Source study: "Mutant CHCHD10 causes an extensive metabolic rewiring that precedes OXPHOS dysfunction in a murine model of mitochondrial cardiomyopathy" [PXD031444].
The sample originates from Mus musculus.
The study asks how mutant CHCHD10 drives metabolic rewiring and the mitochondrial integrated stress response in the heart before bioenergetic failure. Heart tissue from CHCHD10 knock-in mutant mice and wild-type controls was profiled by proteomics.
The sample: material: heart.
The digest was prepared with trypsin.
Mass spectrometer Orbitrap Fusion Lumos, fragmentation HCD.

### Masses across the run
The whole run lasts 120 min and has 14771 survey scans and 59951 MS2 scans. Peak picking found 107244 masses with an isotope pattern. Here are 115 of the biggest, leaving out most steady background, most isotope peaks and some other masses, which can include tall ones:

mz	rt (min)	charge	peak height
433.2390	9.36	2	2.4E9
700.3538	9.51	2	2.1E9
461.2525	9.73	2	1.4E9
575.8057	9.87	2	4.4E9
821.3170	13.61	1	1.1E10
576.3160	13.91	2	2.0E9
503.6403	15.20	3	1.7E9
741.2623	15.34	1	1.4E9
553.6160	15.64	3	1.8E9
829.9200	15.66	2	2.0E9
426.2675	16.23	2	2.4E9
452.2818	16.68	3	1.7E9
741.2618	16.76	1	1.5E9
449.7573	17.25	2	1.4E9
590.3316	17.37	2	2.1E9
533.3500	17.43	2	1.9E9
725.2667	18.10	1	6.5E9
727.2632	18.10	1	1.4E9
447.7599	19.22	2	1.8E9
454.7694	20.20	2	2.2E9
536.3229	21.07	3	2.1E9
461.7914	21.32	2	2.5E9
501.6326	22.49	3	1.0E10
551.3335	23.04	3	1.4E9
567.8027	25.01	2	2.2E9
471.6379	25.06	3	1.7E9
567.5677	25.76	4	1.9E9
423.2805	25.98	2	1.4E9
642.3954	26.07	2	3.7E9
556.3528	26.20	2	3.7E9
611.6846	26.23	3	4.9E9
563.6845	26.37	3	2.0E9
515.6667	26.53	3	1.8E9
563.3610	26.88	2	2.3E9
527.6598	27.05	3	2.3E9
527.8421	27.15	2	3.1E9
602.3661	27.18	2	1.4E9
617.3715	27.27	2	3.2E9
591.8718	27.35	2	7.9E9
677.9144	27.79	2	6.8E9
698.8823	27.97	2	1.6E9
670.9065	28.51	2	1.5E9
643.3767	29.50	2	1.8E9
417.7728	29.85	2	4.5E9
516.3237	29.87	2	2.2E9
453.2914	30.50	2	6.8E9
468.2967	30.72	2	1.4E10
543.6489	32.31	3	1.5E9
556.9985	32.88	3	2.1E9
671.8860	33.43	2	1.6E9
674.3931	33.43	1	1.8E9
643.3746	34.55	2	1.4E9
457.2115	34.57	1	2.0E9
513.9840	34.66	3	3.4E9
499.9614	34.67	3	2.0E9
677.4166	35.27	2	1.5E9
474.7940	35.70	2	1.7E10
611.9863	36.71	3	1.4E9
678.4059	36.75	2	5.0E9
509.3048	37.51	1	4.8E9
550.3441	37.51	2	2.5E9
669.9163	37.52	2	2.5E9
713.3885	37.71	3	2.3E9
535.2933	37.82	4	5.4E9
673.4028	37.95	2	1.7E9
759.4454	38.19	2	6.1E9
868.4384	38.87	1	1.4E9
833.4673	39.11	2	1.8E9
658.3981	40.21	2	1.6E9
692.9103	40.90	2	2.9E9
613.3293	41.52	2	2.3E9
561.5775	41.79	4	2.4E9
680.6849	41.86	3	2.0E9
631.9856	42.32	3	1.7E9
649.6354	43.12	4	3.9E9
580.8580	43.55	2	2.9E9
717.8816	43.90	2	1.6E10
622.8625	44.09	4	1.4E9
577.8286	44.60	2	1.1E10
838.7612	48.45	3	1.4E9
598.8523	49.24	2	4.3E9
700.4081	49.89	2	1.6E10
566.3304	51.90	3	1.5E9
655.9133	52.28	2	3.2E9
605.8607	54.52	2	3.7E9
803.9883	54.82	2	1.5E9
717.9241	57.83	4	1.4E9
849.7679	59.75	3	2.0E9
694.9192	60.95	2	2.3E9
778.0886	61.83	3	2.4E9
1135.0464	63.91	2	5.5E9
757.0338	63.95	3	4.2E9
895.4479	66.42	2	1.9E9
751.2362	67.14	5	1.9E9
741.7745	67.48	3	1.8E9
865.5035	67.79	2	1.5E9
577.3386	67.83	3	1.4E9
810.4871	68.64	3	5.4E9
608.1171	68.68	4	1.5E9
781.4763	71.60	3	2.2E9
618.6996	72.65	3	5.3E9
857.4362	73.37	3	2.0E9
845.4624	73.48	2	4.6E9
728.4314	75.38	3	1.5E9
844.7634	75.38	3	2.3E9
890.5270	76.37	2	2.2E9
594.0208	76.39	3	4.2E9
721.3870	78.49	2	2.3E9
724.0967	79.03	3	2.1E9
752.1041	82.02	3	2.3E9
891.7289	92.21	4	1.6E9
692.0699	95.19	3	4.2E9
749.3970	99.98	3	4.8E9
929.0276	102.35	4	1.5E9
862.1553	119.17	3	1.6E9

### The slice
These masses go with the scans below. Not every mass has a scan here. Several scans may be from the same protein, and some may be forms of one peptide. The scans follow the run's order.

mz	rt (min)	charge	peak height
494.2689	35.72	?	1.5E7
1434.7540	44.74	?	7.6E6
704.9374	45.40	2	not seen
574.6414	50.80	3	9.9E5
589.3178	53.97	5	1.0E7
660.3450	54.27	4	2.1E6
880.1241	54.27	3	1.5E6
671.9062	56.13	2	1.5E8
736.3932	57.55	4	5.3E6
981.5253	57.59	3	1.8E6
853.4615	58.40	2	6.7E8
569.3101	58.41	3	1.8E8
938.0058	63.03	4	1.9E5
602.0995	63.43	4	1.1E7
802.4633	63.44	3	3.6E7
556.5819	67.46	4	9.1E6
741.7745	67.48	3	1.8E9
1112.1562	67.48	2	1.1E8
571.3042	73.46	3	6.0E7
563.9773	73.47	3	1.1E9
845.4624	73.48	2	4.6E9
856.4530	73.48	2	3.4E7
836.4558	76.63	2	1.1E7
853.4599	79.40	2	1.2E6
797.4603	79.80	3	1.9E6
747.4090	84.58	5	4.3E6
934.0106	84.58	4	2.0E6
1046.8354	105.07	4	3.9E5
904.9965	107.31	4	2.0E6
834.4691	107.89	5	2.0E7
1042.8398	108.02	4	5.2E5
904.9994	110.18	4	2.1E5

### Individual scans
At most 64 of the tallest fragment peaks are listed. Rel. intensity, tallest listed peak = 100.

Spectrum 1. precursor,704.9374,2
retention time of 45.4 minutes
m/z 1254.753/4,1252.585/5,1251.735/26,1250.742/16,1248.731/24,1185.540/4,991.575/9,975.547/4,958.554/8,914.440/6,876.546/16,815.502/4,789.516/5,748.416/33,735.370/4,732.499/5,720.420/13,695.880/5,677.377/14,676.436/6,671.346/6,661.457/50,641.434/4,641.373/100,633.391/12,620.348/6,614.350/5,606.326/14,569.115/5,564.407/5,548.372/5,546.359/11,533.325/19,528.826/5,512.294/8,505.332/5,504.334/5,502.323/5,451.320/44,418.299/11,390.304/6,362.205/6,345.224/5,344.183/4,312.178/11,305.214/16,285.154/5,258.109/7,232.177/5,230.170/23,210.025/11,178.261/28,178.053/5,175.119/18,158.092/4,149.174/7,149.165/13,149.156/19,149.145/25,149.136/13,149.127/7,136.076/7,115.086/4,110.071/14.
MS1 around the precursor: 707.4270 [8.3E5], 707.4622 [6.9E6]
Assigned peaks: cleaved tag = 305.21; a1 = 390.30; b1 = 418.30; y1 = 451.32; a2 = 505.33; b2 = 533.33; y2 = 564.41; y3 = 661.46; b4 = 677.38; a5 = 720.42; y4 = 732.50; b5 = 748.42; y5 = 789.52; y6 = 876.55; b7 = 958.55; y7 = 991.58
Putative peptide: [TMTpro]-LDSGAPIK[TMTpro] (0.99)
From: ATP synthase F(1) complex catalytic subunit beta, mitochondrial (Atp5f1b, P56480)

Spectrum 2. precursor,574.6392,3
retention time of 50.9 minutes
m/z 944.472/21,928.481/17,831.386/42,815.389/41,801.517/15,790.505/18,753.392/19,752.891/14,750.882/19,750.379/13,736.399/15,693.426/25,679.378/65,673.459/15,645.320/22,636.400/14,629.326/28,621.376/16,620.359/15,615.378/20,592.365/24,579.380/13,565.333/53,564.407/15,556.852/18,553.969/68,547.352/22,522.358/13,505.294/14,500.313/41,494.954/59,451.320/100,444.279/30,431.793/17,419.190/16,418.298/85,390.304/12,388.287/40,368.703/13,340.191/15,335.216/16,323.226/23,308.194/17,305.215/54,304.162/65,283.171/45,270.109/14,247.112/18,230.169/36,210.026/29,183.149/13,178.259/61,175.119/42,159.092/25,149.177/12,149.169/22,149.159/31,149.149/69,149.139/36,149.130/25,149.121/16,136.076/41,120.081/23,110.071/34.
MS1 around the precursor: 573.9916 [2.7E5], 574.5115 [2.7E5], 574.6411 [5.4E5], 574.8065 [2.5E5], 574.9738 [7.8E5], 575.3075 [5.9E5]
Assigned peaks: y1 = 175.12; y2 = 304.16; cleaved tag = 305.22; a1 = 390.30; b1 = 418.30; y3 = 419.19; b2 = 565.33; b3-CH4SO = 615.38; y5 = 645.32; b3 = 679.38; y7 = 831.39; y8 = 944.47
Putative peptide: [TMTpro]-IM[Oxidation]NVIGEP[Oxidation]IDER (0.65)
From: ATP synthase F(1) complex catalytic subunit beta, mitochondrial (Atp5f1b, P56480), if the peptide is right

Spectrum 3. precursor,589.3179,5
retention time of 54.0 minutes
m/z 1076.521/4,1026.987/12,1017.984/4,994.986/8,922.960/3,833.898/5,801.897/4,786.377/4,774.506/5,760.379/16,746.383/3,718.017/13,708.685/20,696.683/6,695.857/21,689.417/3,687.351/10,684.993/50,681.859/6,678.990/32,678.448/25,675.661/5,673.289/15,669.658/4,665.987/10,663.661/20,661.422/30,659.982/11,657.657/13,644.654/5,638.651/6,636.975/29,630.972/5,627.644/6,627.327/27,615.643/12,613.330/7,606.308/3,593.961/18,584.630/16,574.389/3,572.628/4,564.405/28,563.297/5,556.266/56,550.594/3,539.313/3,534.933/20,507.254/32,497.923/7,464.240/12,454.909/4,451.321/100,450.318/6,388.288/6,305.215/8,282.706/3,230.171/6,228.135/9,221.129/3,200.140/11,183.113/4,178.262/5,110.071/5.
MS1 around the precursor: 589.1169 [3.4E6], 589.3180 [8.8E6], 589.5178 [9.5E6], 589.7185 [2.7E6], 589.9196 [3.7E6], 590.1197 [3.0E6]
Assigned peaks: imm H = 110.07; internal IN-CO = 200.14; internal IN = 228.14; y2++ = 282.71; cleaved tag = 305.22; y1 = 451.32; b9+++ = 464.24; b10+++ = 507.25; b11+++ = 556.27; y2 = 564.41; b12+++ = 593.96; b8++ = 627.33; b13+++ = 636.98; y3-NH3 = 661.42; b14+++ = 665.99; y3 = 678.45; b15+++ = 684.99; b9++ = 695.86; b16+++ = 718.02; b10++ = 760.38; y4-NH3 = 774.51; b11++ = 833.90; b15-H2O++ = 1017.98; b15++ = 1026.99; b16++ = 1076.52
Putative peptide: [TMTpro]-TREGNDLYHEM[Oxidation]IESGVINLK[TMTpro] (0.99)
From: ATP synthase F(1) complex catalytic subunit beta, mitochondrial (Atp5f1b, P56480)

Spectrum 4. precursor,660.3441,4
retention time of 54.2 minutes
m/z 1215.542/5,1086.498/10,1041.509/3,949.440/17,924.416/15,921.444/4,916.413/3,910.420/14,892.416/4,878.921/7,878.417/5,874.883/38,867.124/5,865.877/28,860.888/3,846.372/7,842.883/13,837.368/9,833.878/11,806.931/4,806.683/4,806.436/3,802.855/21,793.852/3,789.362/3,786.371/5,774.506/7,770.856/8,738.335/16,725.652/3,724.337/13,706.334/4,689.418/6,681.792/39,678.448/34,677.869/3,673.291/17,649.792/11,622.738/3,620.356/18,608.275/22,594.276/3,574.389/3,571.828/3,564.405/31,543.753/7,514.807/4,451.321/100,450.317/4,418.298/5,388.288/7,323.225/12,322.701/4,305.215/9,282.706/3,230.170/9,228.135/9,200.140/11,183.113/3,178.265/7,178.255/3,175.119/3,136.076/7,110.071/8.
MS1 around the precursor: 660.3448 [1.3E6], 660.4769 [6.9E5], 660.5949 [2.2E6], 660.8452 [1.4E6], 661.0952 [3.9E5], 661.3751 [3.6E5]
Relative to scan 3, this peptide measures about 304.21 Da lighter. The peaks in common include that scan's y1, y2, y2++ and y3. Moved by the same mass, divided by the ion's charge: scan 3's b9++ to 543.75, b10++ to 608.28, b11++ to 681.79, b15++ to 874.88, b16++ to 924.42.
Assigned peaks: imm H = 110.07; imm Y = 136.08; internal IN-CO = 200.14; internal IN = 228.14; y2++ = 282.71; cleaved tag = 305.22; y1 = 451.32; b9++ = 543.75; y2 = 564.41; b10++ = 608.28; b6 = 673.29; y3 = 678.45; b11++ = 681.79; b12++ = 738.34; y4-NH3 = 774.51; b7 = 786.37; b13-H2O++ = 793.85; b13++ = 802.86; b14-H2O++ = 837.37; b14++ = 846.37; b15-H2O++ = 865.88; b15++ = 874.88; a8 = 921.44; b16++ = 924.42; b8 = 949.44; b9 = 1086.50; b10 = 1215.54
Putative peptide: TREGNDLYHEM[Oxidation]IESGVINLK[TMTpro] (0.99)
From: ATP synthase F(1) complex catalytic subunit beta, mitochondrial (Atp5f1b, P56480)

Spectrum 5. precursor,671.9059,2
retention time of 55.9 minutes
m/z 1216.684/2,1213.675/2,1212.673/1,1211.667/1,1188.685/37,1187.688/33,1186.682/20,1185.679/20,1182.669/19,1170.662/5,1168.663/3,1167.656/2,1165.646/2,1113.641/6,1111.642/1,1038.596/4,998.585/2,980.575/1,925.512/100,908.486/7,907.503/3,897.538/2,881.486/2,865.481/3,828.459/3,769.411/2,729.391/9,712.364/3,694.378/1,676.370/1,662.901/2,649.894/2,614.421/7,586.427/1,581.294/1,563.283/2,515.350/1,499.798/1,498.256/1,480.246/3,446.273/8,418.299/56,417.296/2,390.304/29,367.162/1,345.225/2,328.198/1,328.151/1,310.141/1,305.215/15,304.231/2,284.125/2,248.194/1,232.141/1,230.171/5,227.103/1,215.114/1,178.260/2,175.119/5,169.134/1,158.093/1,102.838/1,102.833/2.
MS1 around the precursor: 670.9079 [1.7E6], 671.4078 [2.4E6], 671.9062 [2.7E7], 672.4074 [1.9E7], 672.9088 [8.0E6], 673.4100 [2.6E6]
Assigned peaks: y1-NH3 = 158.09; y1 = 175.12; y2-NH3 = 215.11; internal PE = 227.10; y2 = 232.14; internal GPE = 284.13; cleaved tag = 305.22; internal PET-H2O = 310.14; internal PET = 328.15; y3-NH3 = 328.20; y3 = 345.23; a1 = 390.30; b1 = 418.30; y4 = 446.27; internal PVGPE = 480.25; internal PETLG = 498.26; b2 = 515.35; internal PVGPET = 581.29; a3 = 586.43; b3 = 614.42; precursor-H2O++ = 662.90; y7-NH3 = 712.36; y7 = 729.39; y8 = 828.46; b6 = 897.54; y9-H2O = 907.50; y9-NH3 = 908.49; y9 = 925.51; b7-H2O = 980.58; b7 = 998.59
Putative peptide: [TMTpro]-IPVGPETLGR (0.99)
From: ATP synthase F(1) complex catalytic subunit beta, mitochondrial (Atp5f1b, P56480)

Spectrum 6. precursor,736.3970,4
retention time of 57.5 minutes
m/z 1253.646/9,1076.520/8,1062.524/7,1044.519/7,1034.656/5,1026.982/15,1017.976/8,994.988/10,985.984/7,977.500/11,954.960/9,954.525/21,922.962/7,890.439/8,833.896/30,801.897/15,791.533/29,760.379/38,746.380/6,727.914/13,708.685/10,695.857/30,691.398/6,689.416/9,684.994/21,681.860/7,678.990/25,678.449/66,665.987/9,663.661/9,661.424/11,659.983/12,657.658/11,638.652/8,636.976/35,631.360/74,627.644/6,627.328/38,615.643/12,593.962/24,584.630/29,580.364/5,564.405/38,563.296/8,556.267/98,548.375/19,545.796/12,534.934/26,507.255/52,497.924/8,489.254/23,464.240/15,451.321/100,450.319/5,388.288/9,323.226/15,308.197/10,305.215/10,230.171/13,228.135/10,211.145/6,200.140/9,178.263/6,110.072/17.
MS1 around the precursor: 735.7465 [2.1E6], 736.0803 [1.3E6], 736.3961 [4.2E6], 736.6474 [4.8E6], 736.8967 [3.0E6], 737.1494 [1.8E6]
Same neutral mass as scan 3, in a different charge state, but 4 min later. The peaks in common include scan 3's b13+++, b14+++, b15++, b15+++, b16++, y1, y2 and y3.
Assigned peaks: imm H = 110.07; internal IN-CO = 200.14; internal IN = 228.14; cleaved tag = 305.22; y1 = 451.32; b9+++ = 464.24; b6++ = 489.25; b10+++ = 507.26; b7++ = 545.80; b11+++ = 556.27; y2 = 564.41; b12+++ = 593.96; b8++ = 627.33; b13+++ = 636.98; y3-NH3 = 661.42; b14+++ = 665.99; y3 = 678.45; b15+++ = 684.99; b9++ = 695.86; b10++ = 760.38; y4 = 791.53; b11++ = 833.90; b12++ = 890.44; b13++ = 954.96; b6 = 977.50; b15-H2O++ = 1017.98; b15++ = 1026.98; y7 = 1034.66; b16++ = 1076.52; b8 = 1253.65
Putative peptide: [TMTpro]-TREGNDLYHEM[Oxidation]IESGVINLK[TMTpro] (0.99)
From: ATP synthase F(1) complex catalytic subunit beta, mitochondrial (Atp5f1b, P56480)

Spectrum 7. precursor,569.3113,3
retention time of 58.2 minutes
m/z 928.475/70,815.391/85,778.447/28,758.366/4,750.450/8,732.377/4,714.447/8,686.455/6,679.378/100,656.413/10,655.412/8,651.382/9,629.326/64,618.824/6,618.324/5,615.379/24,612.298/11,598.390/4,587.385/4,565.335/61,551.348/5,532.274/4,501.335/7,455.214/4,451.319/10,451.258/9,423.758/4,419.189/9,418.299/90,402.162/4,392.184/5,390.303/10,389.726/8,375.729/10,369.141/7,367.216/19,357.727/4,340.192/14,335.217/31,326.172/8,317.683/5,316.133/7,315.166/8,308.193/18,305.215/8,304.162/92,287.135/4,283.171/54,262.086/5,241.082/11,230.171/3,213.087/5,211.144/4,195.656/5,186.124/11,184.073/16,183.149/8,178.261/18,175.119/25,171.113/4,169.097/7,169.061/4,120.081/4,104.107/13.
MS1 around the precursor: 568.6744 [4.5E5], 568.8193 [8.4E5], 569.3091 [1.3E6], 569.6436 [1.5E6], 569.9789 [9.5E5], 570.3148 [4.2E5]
Assigned peaks: internal IG = 171.11; y1 = 175.12; internal PI-CO = 183.15; internal PI = 211.14; internal M[Oxidation]N = 262.09; y2-NH3 = 287.14; y2 = 304.16; cleaved tag = 305.22; y5++ = 315.17; internal PID = 326.17; a1 = 390.30; y3-NH3 = 402.16; b1 = 418.30; y3 = 419.19; internal EPID = 455.21; b2-CH4SO = 501.34; y4 = 532.27; b2 = 565.34; y5-NH3 = 612.30; b3-CH4SO = 615.38; y5 = 629.33; a3 = 651.38; b3 = 679.38; b4-CH4SO = 714.45; a4 = 750.45; y6 = 758.37; b4 = 778.45; y7 = 815.39; y8 = 928.48
Putative peptide: [TMTpro]-IM[Oxidation]NVIGEPIDER (0.99)
From: ATP synthase F(1) complex catalytic subunit beta, mitochondrial (Atp5f1b, P56480)

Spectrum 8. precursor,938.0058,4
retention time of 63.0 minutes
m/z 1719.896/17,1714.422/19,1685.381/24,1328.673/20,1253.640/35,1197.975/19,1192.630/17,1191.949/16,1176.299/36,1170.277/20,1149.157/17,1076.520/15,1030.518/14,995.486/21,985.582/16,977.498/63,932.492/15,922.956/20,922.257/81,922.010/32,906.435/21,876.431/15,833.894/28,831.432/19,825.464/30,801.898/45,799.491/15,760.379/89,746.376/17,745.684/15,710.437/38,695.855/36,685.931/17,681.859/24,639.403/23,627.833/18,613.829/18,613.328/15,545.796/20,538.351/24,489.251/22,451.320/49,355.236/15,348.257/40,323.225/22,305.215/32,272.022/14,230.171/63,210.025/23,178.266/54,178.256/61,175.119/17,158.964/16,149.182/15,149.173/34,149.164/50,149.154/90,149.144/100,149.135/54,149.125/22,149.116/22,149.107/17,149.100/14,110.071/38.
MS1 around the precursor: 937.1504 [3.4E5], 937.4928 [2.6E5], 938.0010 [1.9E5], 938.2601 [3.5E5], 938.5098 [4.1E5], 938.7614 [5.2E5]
Compared with scan 6, the neutral mass is about 806.44 Da heavier. Recurring here: that scan's b6++, b7++, b8, b9++, b10++, b11++, b16++ and y1.
Assigned peaks: imm H = 110.07; cleaved tag = 305.22; y1 = 451.32; b6++ = 489.25; y2 = 538.35; b7++ = 545.80; y3 = 639.40; y7++ = 685.93; b9++ = 695.86; y4 = 710.44; b10++ = 760.38; y9++ = 799.49; y5 = 825.46; b11++ = 833.89; precursor-CH4SO++++ = 922.01; precursor-CH4SO++++ M+1 = 922.26; b6 = 977.50; y13++ = 985.58; b16++ = 1076.52; b8 = 1253.64
Putative peptide: [TMTpro]-TREGNDLYHEM[Oxidation]IESGVINLK[TMTpro]DATSK[TMTpro] (0.99)
From: ATP synthase F(1) complex catalytic subunit beta, mitochondrial (Atp5f1b, P56480)

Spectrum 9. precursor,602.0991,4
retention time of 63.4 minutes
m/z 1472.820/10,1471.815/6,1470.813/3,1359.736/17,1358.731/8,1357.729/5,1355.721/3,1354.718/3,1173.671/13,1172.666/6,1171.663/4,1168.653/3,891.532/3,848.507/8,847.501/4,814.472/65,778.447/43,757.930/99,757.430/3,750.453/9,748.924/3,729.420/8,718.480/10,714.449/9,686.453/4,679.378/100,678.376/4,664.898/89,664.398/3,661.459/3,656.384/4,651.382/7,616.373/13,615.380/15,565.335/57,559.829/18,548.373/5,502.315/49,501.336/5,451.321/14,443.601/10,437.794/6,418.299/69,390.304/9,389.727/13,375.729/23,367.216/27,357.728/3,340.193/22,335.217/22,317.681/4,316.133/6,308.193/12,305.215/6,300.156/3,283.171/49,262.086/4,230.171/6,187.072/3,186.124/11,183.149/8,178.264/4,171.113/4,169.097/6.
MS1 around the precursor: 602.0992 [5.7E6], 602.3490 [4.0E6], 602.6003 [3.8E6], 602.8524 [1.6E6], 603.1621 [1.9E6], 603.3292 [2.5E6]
Compared with scan 7, the neutral mass is about 699.46 Da heavier. Recurring here: that scan's b1, b2, b3 and b4. Shifted by that mass, divided by the ion's charge: that scan's y5++ to 664.90 (y9++ here).
Assigned peaks: internal IG = 171.11; internal GE = 187.07; internal M[Oxidation]N = 262.09; internal IGE = 300.16; cleaved tag = 305.22; y6+++ = 335.22; a1 = 390.30; b1 = 418.30; y5++ = 437.79; y9+++ = 443.60; y1 = 451.32; b2-CH4SO = 501.34; y6++ = 502.32; y7++ = 559.83; b2 = 565.34; b3-CH4SO = 615.38; y8++ = 616.37; a3 = 651.38; y9-NH3++ = 656.38; y3 = 661.46; y9++ = 664.90; b3 = 679.38; b4-CH4SO = 714.45; y4 = 718.48; y10++ = 729.42; y11-H2O++ = 748.92; a4 = 750.45; y11++ = 757.93; b4 = 778.45; y12++ = 814.47; b5 = 891.53
Putative peptide: [TMTpro]-IM[Oxidation]NVIGEPIDERGPIK[TMTpro] (0.99)
From: ATP synthase F(1) complex catalytic subunit beta, mitochondrial (Atp5f1b, P56480)

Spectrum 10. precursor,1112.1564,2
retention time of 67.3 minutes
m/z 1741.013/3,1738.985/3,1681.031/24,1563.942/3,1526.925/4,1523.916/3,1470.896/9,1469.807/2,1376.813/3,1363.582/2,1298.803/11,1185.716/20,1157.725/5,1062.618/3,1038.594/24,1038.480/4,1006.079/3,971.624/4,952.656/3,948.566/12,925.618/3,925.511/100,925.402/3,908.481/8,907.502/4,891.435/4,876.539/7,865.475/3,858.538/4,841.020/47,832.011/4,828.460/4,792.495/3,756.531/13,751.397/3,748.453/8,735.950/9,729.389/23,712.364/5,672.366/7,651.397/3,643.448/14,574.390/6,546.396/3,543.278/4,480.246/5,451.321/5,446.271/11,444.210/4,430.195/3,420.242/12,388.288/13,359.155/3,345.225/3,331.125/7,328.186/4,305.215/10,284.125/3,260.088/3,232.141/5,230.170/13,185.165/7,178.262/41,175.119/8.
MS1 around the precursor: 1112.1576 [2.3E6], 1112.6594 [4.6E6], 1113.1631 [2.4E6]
Relative to scan 5, this peptide measures about 880.50 Da heavier. Recurring here: that scan's y1, y2, y3, y4, y7, y8 and y9. Moved by the same mass: that scan's b1 to 1298.80 (b10 here).
Assigned peaks: y1 = 175.12; a2 = 185.17; y2 = 232.14; internal DSG = 260.09; internal GPE = 284.13; cleaved tag = 305.22; b3 = 328.19; internal DSGA = 331.13; y3 = 345.23; y4 = 446.27; internal PVGPE = 480.25; b6 = 543.28; internal IK[TMTpro] = 546.40; internal PIK[TMTpro] = 643.45; y6 = 672.37; y7-NH3 = 712.36; y7 = 729.39; y11++ = 735.95; internal PIK[TMTpro]I = 756.53; y12++ = 792.50; y8 = 828.46; y13-H2O++ = 832.01; y13++ = 841.02; y14++ = 876.54; y9-H2O = 907.50; y9-NH3 = 908.48; y9 = 925.51; y16++ = 948.57; internal PIK[TMTpro]IPV = 952.66; y17++ = 1006.08; y10 = 1038.59; y18++ = 1062.62; a9 = 1157.73; b9 = 1185.72; b10 = 1298.80; y11 = 1470.90; y13 = 1681.03
Putative peptide: VLDSGAPIK[TMTpro]IPVGPETLGR (0.99)
From: ATP synthase F(1) complex catalytic subunit beta, mitochondrial (Atp5f1b, P56480)

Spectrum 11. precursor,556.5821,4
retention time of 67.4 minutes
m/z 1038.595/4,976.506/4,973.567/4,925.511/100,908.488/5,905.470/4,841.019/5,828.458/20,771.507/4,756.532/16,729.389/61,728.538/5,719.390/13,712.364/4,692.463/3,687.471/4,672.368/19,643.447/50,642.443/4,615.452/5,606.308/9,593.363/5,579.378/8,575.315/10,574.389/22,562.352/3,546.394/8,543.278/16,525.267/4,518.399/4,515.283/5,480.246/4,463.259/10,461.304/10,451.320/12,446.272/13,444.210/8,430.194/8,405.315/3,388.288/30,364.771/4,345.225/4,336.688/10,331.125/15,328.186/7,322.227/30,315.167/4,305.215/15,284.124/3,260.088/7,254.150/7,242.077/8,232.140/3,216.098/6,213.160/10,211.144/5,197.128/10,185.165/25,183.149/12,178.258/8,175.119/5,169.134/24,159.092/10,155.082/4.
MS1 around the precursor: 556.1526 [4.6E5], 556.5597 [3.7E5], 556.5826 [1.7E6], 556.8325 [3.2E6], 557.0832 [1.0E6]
Same neutral mass as scan 10, in a different charge state and at about the same time. The peaks in common include scan 10's y3, y4, y6, y7, y8, y9, y10 and y13++.
Assigned peaks: internal GP = 155.08; internal PV-CO = 169.13; y1 = 175.12; internal PI-CO = 183.15; a2 = 185.17; internal PV = 197.13; internal PI = 211.14; b2 = 213.16; internal SGA = 216.10; y2 = 232.14; internal DSG-H2O = 242.08; internal PVG = 254.15; internal DSG = 260.09; internal GPE = 284.12; cleaved tag = 305.22; b3 = 328.19; internal DSGA = 331.13; y6++ = 336.69; y3 = 345.23; y4 = 446.27; y9++ = 463.26; internal PVGPE = 480.25; a6 = 515.28; internal IK[TMTpro]-CO = 518.40; b6-H2O = 525.27; b6 = 543.28; internal IK[TMTpro] = 546.39; y5 = 575.32; b9++ = 593.36; internal PIK[TMTpro] = 643.45; y6 = 672.37; y7-NH3 = 712.36; y7 = 729.39; internal PIK[TMTpro]I = 756.53; y8 = 828.46; y13++ = 841.02; y9-NH3 = 908.49; y9 = 925.51; y10 = 1038.60
Putative peptide: VLDSGAPIK[TMTpro]IPVGPETLGR (0.99)
From: ATP synthase F(1) complex catalytic subunit beta, mitochondrial (Atp5f1b, P56480)

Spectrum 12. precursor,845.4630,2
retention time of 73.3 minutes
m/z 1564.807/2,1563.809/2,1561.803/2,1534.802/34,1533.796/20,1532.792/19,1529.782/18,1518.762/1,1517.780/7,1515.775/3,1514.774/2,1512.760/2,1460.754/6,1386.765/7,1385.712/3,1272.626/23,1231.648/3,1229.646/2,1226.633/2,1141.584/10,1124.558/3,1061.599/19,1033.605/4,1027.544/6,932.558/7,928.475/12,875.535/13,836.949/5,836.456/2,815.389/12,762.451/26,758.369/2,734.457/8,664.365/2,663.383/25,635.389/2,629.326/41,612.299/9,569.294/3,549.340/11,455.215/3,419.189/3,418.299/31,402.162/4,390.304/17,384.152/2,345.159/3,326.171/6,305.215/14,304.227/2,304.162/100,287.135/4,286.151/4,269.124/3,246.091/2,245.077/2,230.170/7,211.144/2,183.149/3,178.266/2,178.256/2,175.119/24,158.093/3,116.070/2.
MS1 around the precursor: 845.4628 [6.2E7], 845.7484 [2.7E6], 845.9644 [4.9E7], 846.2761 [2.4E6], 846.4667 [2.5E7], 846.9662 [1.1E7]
Relative to scan 7, the neutral mass is about 16.00 Da lighter. Recurring here: scan 7's b1, y1, y2, y3, y5, y6, y7 and y8. Moved by the same mass: scan 7's b2 to 549.34, b3 to 663.38, b4 to 762.45.
Assigned peaks: y1-NH3 = 158.09; y1 = 175.12; internal PI-CO = 183.15; internal PI = 211.14; internal DE = 245.08; internal MN = 246.09; y2-H2O = 286.15; y2-NH3 = 287.14; y2 = 304.16; cleaved tag = 305.22; internal PID = 326.17; internal MNV = 345.16; a1 = 390.30; y3-NH3 = 402.16; b1 = 418.30; y3 = 419.19; internal EPID = 455.22; b2 = 549.34; y5-NH3 = 612.30; y5 = 629.33; a3 = 635.39; b3 = 663.38; a4 = 734.46; y6 = 758.37; b4 = 762.45; y7 = 815.39; precursor-H2O++ = 836.46; precursor-NH3++ = 836.95; b5 = 875.54; y8 = 928.48; b6 = 932.56; y9 = 1027.54; a7 = 1033.61; b7 = 1061.60; y10-NH3 = 1124.56; y10 = 1141.58; y11 = 1272.63; b10 = 1386.77
Putative peptide: [TMTpro]-IMNVIGEPIDER (0.99)
From: ATP synthase F(1) complex catalytic subunit beta, mitochondrial (Atp5f1b, P56480)

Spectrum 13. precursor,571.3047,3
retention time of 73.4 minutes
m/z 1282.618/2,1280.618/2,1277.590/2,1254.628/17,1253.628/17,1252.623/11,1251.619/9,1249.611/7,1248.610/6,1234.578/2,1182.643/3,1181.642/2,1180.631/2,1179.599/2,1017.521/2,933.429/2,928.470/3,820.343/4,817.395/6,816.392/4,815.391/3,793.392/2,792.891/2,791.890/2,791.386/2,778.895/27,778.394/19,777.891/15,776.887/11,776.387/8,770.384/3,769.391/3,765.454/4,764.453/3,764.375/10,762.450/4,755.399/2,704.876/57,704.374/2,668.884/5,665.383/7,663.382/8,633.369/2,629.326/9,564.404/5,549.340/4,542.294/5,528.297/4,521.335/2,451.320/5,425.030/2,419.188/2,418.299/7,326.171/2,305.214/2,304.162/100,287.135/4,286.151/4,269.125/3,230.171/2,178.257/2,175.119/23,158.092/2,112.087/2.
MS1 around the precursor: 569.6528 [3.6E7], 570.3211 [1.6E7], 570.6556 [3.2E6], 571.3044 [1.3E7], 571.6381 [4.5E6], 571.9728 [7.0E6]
Against scan 12, the neutral mass is about 21.98 Da heavier. The peaks in common include scan 12's b1, b2, b3, b4, y1, y2, y3 and y5.
Assigned peaks: imm R-NH3 = 112.09; y1-NH3 = 158.09; y1 = 175.12; y2-H2O = 286.15; y2-NH3 = 287.14; y2 = 304.16; cleaved tag = 305.21; internal PID = 326.17; b1 = 418.30; y3 = 419.19; b2 = 549.34; y5 = 629.33; b3 = 663.38; b4 = 762.45; y7-NH3 = 820.34; y8-NH3 = 933.43; b8 = 1180.63; b8 M+1 = 1181.64; b8 M+2 = 1182.64; y11-NH3 = 1277.59
Putative peptide: [TMTpro]-IMNVIGEPIDER with a sodium ion in place of a proton (+21.982 Da); the site is not settled (0.90)
From: ATP synthase F(1) complex catalytic subunit beta, mitochondrial (Atp5f1b, P56480)

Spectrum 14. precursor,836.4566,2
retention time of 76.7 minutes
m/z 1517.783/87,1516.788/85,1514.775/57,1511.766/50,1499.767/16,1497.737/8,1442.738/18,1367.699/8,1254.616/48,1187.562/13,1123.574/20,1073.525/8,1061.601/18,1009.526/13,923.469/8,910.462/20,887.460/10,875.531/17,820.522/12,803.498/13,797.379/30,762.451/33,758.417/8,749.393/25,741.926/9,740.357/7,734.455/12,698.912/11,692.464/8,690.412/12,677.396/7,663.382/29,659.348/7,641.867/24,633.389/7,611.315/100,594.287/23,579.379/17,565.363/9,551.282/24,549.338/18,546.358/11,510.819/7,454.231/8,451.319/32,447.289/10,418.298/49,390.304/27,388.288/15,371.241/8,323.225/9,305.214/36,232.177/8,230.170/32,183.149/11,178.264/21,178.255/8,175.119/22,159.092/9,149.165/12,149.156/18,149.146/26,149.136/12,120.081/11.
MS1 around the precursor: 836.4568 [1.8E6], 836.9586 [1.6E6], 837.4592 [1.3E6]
Against scan 12, this peptide measures about 18.01 Da lighter. Recurring here: scan 12's b1, b2, b3, b4, b5, b7 and y1. Shifted by that mass: scan 12's y5 to 611.32, y6 to 740.36, y7 to 797.38, y8 to 910.46, y9 to 1009.53.
Assigned peaks: y1 = 175.12; cleaved tag = 305.21; a1 = 390.30; b1 = 418.30; b2 = 549.34; y5-NH3 = 594.29; y5 = 611.32; b3 = 663.38; a4 = 734.46; y6 = 740.36; b4 = 762.45; y7 = 797.38; b5 = 875.53; y8 = 910.46; y9 = 1009.53; b7 = 1061.60; y10 = 1123.57; y11 = 1254.62
Putative peptide: [TMTpro]-IMNVIGEPID[Dehydrated]ER (0.50); or [TMTpro]-IMNVIGEPIDE[Dehydrated]R (0.35)
Localization is not certain.
From: ATP synthase F(1) complex catalytic subunit beta, mitochondrial (Atp5f1b, P56480)

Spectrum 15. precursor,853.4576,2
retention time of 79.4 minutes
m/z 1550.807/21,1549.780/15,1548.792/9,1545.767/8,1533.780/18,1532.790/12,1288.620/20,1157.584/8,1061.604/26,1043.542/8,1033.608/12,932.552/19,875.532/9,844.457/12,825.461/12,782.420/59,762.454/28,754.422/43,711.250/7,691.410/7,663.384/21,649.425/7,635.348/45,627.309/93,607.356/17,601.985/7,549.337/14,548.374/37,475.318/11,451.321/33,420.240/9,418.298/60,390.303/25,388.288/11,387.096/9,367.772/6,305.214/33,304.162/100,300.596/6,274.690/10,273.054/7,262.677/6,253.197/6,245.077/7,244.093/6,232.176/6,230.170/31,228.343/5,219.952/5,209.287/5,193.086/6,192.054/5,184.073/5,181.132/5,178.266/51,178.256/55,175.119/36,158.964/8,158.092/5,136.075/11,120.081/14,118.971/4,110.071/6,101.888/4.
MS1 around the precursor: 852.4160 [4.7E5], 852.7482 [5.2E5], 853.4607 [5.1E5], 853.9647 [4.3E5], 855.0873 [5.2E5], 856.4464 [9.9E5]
Same neutral mass as scan 7, at another charge, but 21 min later. A modification may sit on another residue here, which would move the fragments between the two sites. Shared peaks include scan 7's b1, y1 and y2.
Assigned peaks: y1-NH3 = 158.09; y1 = 175.12; internal DE = 245.08; y2 = 304.16; cleaved tag = 305.21; a1 = 390.30; b1 = 418.30; b2 = 549.34; y5-H2O = 627.31; b3 = 663.38; b4 = 762.45; precursor-H2O++ = 844.46; b5 = 875.53; b6 = 932.55; a7 = 1033.61; y9 = 1043.54; b7 = 1061.60; y10 = 1157.58; y11 = 1288.62
Putative peptide: [TMTpro]-IMNVIGEP[Oxidation]IDER (0.70)
From: ATP synthase F(1) complex catalytic subunit beta, mitochondrial (Atp5f1b, P56480), if the peptide is right

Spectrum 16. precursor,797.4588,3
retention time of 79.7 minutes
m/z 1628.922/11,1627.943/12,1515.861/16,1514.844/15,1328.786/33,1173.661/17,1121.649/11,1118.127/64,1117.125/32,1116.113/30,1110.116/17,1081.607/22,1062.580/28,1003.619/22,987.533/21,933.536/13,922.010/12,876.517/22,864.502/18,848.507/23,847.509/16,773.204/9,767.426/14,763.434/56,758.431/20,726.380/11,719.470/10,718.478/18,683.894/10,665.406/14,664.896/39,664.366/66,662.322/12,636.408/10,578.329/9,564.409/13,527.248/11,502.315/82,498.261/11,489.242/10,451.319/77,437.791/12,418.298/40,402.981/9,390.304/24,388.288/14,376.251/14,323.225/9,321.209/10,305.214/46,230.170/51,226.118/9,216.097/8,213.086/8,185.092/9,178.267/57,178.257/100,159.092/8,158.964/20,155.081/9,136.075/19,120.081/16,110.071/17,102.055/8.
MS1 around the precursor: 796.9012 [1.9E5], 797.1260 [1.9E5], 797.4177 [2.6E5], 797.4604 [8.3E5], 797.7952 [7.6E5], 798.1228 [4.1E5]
Compared with scan 9, this peptide measures about 15.01 Da lighter. The peaks in common include scan 9's b1, y1, y4, y5++, y6++ and y9++. Moved by the same mass: that scan's b3 to 664.37, b4 to 763.43, b5 to 876.52.
Assigned peaks: imm E = 102.06; cleaved tag = 305.21; a1 = 390.30; b1 = 418.30; y5++ = 437.79; y1 = 451.32; y6++ = 502.32; y2 = 564.41; b3 = 664.37; y9++ = 664.90; y4 = 718.48; b4 = 763.43; b5 = 876.52; b6 = 933.54; y6 = 1003.62; b7 = 1062.58; y9 = 1328.79; y11 = 1514.84; y12 = 1627.94
Putative peptide: [TMTpro]-IMN[Deamidated]VIGEPIDERGPIK[TMTpro] (0.98)
From: ATP synthase F(1) complex catalytic subunit beta, mitochondrial (Atp5f1b, P56480)

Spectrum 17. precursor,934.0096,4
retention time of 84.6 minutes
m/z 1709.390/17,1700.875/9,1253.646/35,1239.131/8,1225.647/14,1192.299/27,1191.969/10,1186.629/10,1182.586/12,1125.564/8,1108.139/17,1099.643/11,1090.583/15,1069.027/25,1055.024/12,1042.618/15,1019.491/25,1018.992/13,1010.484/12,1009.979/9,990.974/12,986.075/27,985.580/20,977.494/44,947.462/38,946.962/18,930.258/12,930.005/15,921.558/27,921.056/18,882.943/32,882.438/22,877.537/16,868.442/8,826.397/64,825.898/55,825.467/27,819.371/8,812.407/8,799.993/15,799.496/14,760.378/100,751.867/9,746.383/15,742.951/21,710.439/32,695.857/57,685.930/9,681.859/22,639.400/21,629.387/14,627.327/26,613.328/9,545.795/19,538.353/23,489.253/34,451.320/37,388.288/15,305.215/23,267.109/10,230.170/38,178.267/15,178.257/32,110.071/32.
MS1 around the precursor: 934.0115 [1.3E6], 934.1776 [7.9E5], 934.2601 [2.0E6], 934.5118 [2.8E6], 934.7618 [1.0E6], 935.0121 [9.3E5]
Relative to scan 8, this peptide measures about 15.98 Da lighter. Recurring here: scan 8's y1, y2, y3, y4, y5, y7++, y9++ and y13++. Shifted by that mass, divided by the ion's charge: that scan's b11++ to 825.90.
Assigned peaks: imm H = 110.07; internal HE = 267.11; cleaved tag = 305.22; y1 = 451.32; b6++ = 489.25; y2 = 538.35; b7++ = 545.80; b8++ = 627.33; y6++ = 629.39; y3 = 639.40; y7++ = 685.93; b9++ = 695.86; y4 = 710.44; y8++ = 742.95; b10-NH3++ = 751.87; b10++ = 760.38; y9++ = 799.50; y9++ M+1 = 799.99; y5 = 825.47; b11++ = 825.90; b11++ M+1 = 826.40; y11++ = 877.54; b12++ = 882.44; b12++ M+1 = 882.94; y12++ = 921.06; y12++ M+1 = 921.56; b13++ = 946.96; b13++ M+1 = 947.46; b6 = 977.49; y13++ = 985.58; y13++ M+1 = 986.08; b15-H2O++ = 1009.98; b15-NH3++ = 1010.48; b15++ = 1018.99; b15++ M+1 = 1019.49; b7 = 1090.58; a8 = 1225.65; b8 = 1253.65
Putative peptide: [TMTpro]-TREGNDLYHEMIESGVINLK[TMTpro]DATSK[TMTpro] (0.99)
From: ATP synthase F(1) complex catalytic subunit beta, mitochondrial (Atp5f1b, P56480)

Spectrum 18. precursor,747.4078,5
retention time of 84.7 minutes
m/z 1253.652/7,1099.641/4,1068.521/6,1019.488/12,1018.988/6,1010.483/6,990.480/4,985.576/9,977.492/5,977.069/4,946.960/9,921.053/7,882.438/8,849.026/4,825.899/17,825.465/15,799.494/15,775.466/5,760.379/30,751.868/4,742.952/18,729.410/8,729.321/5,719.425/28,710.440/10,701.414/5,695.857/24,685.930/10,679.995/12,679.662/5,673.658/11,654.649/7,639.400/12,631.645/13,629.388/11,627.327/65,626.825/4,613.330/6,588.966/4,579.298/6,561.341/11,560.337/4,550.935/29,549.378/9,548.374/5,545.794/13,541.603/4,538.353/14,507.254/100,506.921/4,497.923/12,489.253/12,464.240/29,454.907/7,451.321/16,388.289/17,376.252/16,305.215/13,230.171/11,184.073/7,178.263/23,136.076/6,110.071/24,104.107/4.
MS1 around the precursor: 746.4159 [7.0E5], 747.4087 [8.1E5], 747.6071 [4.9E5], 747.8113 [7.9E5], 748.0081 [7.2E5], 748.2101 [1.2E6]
The same neutral mass as scan 17, at another charge and at about the same time. The peaks in common include that scan's y4, y5, y6++, y7++, y8++, y9++, y12++ and y13++.
Assigned peaks: imm H = 110.07; imm Y = 136.08; cleaved tag = 305.22; y1 = 451.32; b9+++ = 464.24; b6++ = 489.25; b10+++ = 507.25; y2 = 538.35; b7++ = 545.79; b11+++ = 550.94; b8++ = 627.33; y6++ = 629.39; b13+++ = 631.65; y3 = 639.40; b15+++ = 679.66; b15+++ M+1 = 680.00; y7++ = 685.93; b9++ = 695.86; y4 = 710.44; y8++ = 742.95; b10-NH3++ = 751.87; b10++ = 760.38; internal NLK[TMTpro]D = 775.47; y9++ = 799.49; y5 = 825.47; b11++ = 825.90; y10++ = 849.03; b12++ = 882.44; y12++ = 921.05; b13++ = 946.96; y13-NH3++ = 977.07; b6 = 977.49; y13++ = 985.58; b14++ = 990.48; b15-NH3++ = 1010.48; b15++ = 1018.99; b15++ M+1 = 1019.49; b16++ = 1068.52; b8 = 1253.65
Putative peptide: [TMTpro]-TREGNDLYHEMIESGVINLK[TMTpro]DATSK[TMTpro] (0.99)
From: ATP synthase F(1) complex catalytic subunit beta, mitochondrial (Atp5f1b, P56480)

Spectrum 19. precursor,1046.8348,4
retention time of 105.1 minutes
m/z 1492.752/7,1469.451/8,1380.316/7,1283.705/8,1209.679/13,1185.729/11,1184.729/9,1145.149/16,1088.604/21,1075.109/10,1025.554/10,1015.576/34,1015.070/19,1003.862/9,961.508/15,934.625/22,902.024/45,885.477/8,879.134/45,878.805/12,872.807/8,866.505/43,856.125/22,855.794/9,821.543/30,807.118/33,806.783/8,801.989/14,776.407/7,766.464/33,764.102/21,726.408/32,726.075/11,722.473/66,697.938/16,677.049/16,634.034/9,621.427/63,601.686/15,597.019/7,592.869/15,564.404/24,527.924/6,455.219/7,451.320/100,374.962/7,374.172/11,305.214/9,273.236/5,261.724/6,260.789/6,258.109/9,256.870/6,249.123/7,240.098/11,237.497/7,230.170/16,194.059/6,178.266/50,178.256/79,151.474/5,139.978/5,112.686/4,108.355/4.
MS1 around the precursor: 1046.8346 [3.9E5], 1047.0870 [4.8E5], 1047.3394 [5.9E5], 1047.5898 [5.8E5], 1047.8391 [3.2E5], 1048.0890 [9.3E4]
Assigned peaks: internal EQ-H2O = 240.10; internal EQ = 258.11; cleaved tag = 305.21; internal PEF = 374.17; y1 = 451.32; y2 = 564.40; b5++ = 592.87; b11+++ = 601.69; y3 = 621.43; b12+++ = 634.03; b13+++ = 677.05; b7++ = 697.94; y4 = 722.47; b14+++ = 726.08; b8++ = 766.46; b9++ = 801.99; b16+++ = 806.78; y5 = 821.54; b17+++ = 855.79; b17+++ M+1 = 856.13; b10++ = 866.51; b11++ = 902.02; y6 = 934.63; b13++ = 1015.07; b13++ M+1 = 1015.58; b14++ = 1088.60; b15++ = 1145.15; b5 = 1184.73; b5 M+1 = 1185.73; b16++ = 1209.68
Putative peptide: [TMTpro]-TK[TMTpro]QFAPIHAEAPEFIEM[Oxidation]SVEQEILVTGIK[TMTpro] (0.99)
From: ATP synthase F(1) complex catalytic subunit beta, mitochondrial (Atp5f1b, P56480)

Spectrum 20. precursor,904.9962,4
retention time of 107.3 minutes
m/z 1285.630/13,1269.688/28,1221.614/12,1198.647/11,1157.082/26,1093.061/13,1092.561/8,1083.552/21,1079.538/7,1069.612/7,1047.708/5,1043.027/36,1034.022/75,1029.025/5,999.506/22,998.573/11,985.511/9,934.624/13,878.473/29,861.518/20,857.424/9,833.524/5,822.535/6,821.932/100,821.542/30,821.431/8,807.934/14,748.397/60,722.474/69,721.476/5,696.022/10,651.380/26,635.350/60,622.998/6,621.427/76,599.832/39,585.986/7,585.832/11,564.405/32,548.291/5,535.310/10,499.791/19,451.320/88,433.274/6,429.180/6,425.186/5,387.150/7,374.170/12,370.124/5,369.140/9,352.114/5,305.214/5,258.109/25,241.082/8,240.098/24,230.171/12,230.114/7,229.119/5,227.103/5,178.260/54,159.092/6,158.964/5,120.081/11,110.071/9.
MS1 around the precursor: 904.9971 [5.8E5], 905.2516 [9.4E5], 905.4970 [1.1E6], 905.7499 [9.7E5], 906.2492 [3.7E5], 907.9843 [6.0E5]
Relative to scan 19, this peptide measures about 567.35 Da lighter. Shared peaks include that scan's y1, y2, y3, y4, y5 and y6.
Assigned peaks: imm H = 110.07; imm F = 120.08; internal PE = 227.10; internal VE = 229.12; internal EQ-CO = 230.11; internal EQ-H2O = 240.10; internal EQ = 258.11; cleaved tag = 305.21; internal EQE-H2O = 369.14; internal PEF = 374.17; internal EQE = 387.15; internal E[Dehydrated]MSV = 429.18; b1 = 433.27; y1 = 451.32; b6++ = 499.79; b7++ = 535.31; y2 = 564.41; b8++ = 599.83; y3 = 621.43; b9++ = 635.35; b3 = 651.38; y4 = 722.47; b11++ = 748.40; y5 = 821.54; b12++ = 821.93; a5 = 833.52; b5 = 861.52; b13++ = 878.47; y6 = 934.62; b6 = 998.57; b15++ = 999.51; b16-H2O++ = 1034.02; b16++ = 1043.03; y7 = 1047.71; b7 = 1069.61; b17-H2O++ = 1083.55; b17++ = 1092.56; b17++ M+1 = 1093.06; b18++ = 1157.08; b8 = 1198.65; b9 = 1269.69; b20++ = 1285.63
Putative peptide: [TMTpro]-QFAPIHAEAPEFIE[Dehydrated]MSVEQEILVTGIK[TMTpro] (0.75); or [TMTpro]-QFAPIHAEAPEFIEMS[Dehydrated]VEQEILVTGIK[TMTpro] (0.10)
Localization is not certain.
From: ATP synthase F(1) complex catalytic subunit beta, mitochondrial (Atp5f1b, P56480)

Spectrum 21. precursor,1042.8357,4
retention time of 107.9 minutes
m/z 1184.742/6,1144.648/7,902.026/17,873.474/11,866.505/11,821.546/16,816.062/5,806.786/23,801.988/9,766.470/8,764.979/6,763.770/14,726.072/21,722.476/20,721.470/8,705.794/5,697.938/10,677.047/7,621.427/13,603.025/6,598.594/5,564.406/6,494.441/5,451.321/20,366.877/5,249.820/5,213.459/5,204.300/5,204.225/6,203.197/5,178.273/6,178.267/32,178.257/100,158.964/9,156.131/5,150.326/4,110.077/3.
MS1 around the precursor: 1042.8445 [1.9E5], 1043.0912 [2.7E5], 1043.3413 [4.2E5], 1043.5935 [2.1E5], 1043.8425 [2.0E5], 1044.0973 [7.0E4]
Against scan 19, the neutral mass is about 16.00 Da lighter. The peaks in common include that scan's b13+++, b14+++, b16+++, y1, y2, y3, y4 and y5.
Assigned peaks: y1 = 451.32; y2 = 564.41; y3 = 621.43; b13+++ = 677.05; b7++ = 697.94; y4 = 722.48; b14+++ = 726.07; b15+++ = 763.77; b8++ = 766.47; b9++ = 801.99; b16+++ = 806.79; y5 = 821.55; b10++ = 866.51; b11++ = 902.03; b5 = 1184.74
Putative peptide: [TMTpro]-TK[TMTpro]QFAPIHAEAPEFIEMSVEQEILVTGIK[TMTpro] (0.99)
From: ATP synthase F(1) complex catalytic subunit beta, mitochondrial (Atp5f1b, P56480)

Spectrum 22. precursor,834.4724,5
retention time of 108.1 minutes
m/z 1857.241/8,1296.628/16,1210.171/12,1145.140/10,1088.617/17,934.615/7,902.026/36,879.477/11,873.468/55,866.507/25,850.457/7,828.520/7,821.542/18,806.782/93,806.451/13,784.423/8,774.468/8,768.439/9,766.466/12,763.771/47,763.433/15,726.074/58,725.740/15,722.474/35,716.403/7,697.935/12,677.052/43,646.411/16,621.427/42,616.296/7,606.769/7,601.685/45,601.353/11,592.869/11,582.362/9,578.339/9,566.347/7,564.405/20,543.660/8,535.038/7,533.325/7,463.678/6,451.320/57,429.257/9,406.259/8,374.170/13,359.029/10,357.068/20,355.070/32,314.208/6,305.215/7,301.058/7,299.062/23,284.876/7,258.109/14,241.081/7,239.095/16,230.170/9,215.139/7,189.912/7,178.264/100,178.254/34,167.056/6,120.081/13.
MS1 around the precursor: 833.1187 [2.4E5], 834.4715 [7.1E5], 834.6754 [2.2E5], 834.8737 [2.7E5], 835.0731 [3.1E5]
Same neutral mass as scan 21, at another charge and at about the same time. The peaks in common include scan 21's b14+++, b15+++, b16+++, y1, y2, y3, y4 and y5.
Assigned peaks: imm F = 120.08; internal EQ = 258.11; cleaved tag = 305.22; internal LVT = 314.21; internal PEF = 374.17; b1 = 406.26; y1 = 451.32; y2 = 564.41; b5++ = 592.87; b11+++ = 601.69; internal PEFIE = 616.30; y3 = 621.43; b13+++ = 677.05; b7++ = 697.94; y4 = 722.47; b14+++ = 726.07; b15+++ = 763.77; b8++ = 766.47; b16+++ = 806.78; y5 = 821.54; b17+++ = 850.46; b10++ = 866.51; b18+++ = 879.48; b11++ = 902.03; b14++ = 1088.62; b15++ = 1145.14; y19-H2O++ = 1210.17
Putative peptide: [TMTpro]-TK[TMTpro]QFAPIHAEAPEFIEMSVEQEILVTGIK[TMTpro] (0.99)
From: ATP synthase F(1) complex catalytic subunit beta, mitochondrial (Atp5f1b, P56480)

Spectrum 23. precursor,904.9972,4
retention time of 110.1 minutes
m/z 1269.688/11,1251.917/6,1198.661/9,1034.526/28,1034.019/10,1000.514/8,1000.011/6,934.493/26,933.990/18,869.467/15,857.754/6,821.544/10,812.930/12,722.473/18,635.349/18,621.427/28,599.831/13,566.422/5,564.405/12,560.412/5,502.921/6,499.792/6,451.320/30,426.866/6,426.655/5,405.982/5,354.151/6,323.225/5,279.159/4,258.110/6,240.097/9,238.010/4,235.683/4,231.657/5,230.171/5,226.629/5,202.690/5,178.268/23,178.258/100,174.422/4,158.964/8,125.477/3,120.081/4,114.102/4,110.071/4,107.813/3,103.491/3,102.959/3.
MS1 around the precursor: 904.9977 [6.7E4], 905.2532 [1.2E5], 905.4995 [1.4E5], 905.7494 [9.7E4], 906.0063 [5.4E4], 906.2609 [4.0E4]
Assigned peaks: imm H = 110.07; imm F = 120.08; internal EQ-H2O = 240.10; internal EQ = 258.11; y1 = 451.32; b6++ = 499.79; y2 = 564.41; b8++ = 599.83; y3 = 621.43; b9++ = 635.35; y4 = 722.47; b12++ = 812.93; y5 = 821.54; b13++ = 869.47; b14++ = 933.99; b14++ M+1 = 934.49; b16-H2O++ = 1034.02; b8 = 1198.66; b9 = 1269.69
Putative peptide: [TMTpro]-QFAPIHAEAPE[Dehydrated]FIEMSVEQEILVTGIK[TMTpro] (0.35)
From: ATP synthase F(1) complex catalytic subunit beta, mitochondrial (Atp5f1b, P56480), if the peptide is right

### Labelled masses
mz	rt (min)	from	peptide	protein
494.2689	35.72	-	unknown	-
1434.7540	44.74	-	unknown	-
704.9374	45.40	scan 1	[TMTpro]-LDSGAPIK[TMTpro]	Atp5f1b
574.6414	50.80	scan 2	[TMTpro]-IM[Oxidation]NVIGEP[Oxidation]IDER (uncertain)	Atp5f1b, if the peptide is right
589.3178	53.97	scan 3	[TMTpro]-TREGNDLYHEM[Oxidation]IESGVINLK[TMTpro]	Atp5f1b
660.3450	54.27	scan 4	TREGNDLYHEM[Oxidation]IESGVINLK[TMTpro]	Atp5f1b
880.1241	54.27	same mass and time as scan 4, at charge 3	TREGNDLYHEM[Oxidation]IESGVINLK[TMTpro]	Atp5f1b
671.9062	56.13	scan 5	[TMTpro]-IPVGPETLGR	Atp5f1b
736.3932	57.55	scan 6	[TMTpro]-TREGNDLYHEM[Oxidation]IESGVINLK[TMTpro]	Atp5f1b
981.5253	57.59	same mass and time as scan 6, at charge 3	[TMTpro]-TREGNDLYHEM[Oxidation]IESGVINLK[TMTpro]	Atp5f1b
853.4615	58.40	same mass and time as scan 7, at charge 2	[TMTpro]-IM[Oxidation]NVIGEPIDER	Atp5f1b
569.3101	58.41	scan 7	[TMTpro]-IM[Oxidation]NVIGEPIDER	Atp5f1b
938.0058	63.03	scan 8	[TMTpro]-TREGNDLYHEM[Oxidation]IESGVINLK[TMTpro]DATSK[TMTpro]	Atp5f1b
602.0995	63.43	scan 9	[TMTpro]-IM[Oxidation]NVIGEPIDERGPIK[TMTpro]	Atp5f1b
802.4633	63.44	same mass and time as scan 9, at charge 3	[TMTpro]-IM[Oxidation]NVIGEPIDERGPIK[TMTpro]	Atp5f1b
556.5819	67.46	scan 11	VLDSGAPIK[TMTpro]IPVGPETLGR	Atp5f1b
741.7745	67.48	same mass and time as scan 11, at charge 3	VLDSGAPIK[TMTpro]IPVGPETLGR	Atp5f1b
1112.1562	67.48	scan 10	VLDSGAPIK[TMTpro]IPVGPETLGR	Atp5f1b
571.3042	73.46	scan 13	[TMTpro]-IMNVIGEPIDER plus a sodium ion in place of a proton (+21.982 Da), site not determined	Atp5f1b
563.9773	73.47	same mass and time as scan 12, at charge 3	[TMTpro]-IMNVIGEPIDER	Atp5f1b
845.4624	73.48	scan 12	[TMTpro]-IMNVIGEPIDER	Atp5f1b
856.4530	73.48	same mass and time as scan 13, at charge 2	[TMTpro]-IMNVIGEPIDER plus a sodium ion in place of a proton (+21.982 Da), site not determined	Atp5f1b
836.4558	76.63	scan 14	[TMTpro]-IMNVIGEPID[Dehydrated]ER (site uncertain)	Atp5f1b
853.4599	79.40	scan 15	[TMTpro]-IMNVIGEP[Oxidation]IDER (uncertain)	Atp5f1b, if the peptide is right
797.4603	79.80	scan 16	[TMTpro]-IMN[Deamidated]VIGEPIDERGPIK[TMTpro]	Atp5f1b
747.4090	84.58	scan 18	[TMTpro]-TREGNDLYHEMIESGVINLK[TMTpro]DATSK[TMTpro]	Atp5f1b
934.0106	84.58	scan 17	[TMTpro]-TREGNDLYHEMIESGVINLK[TMTpro]DATSK[TMTpro]	Atp5f1b
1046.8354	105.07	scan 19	[TMTpro]-TK[TMTpro]QFAPIHAEAPEFIEM[Oxidation]SVEQEILVTGIK[TMTpro]	Atp5f1b
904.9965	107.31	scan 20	[TMTpro]-QFAPIHAEAPEFIE[Dehydrated]MSVEQEILVTGIK[TMTpro] (site uncertain)	Atp5f1b
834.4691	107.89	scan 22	[TMTpro]-TK[TMTpro]QFAPIHAEAPEFIEMSVEQEILVTGIK[TMTpro]	Atp5f1b
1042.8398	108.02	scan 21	[TMTpro]-TK[TMTpro]QFAPIHAEAPEFIEMSVEQEILVTGIK[TMTpro]	Atp5f1b
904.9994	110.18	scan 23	[TMTpro]-QFAPIHAEAPE[Dehydrated]FIEMSVEQEILVTGIK[TMTpro] (only a guess)	Atp5f1b, if the peptide is right

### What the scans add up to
- Scans 1, 3, 4, 5, 6, 7, 8, 9, 10, 11, 12, 13, 14, 16, 17, 18, 19, 20, 21 and 22: 9 peptides of ATP synthase F(1) complex catalytic subunit beta, mitochondrial (Atp5f1b, P56480). These scans cover residues 125-188 and 240-264 of its 529 residues. Scans 2, 15 and 23 may belong here too.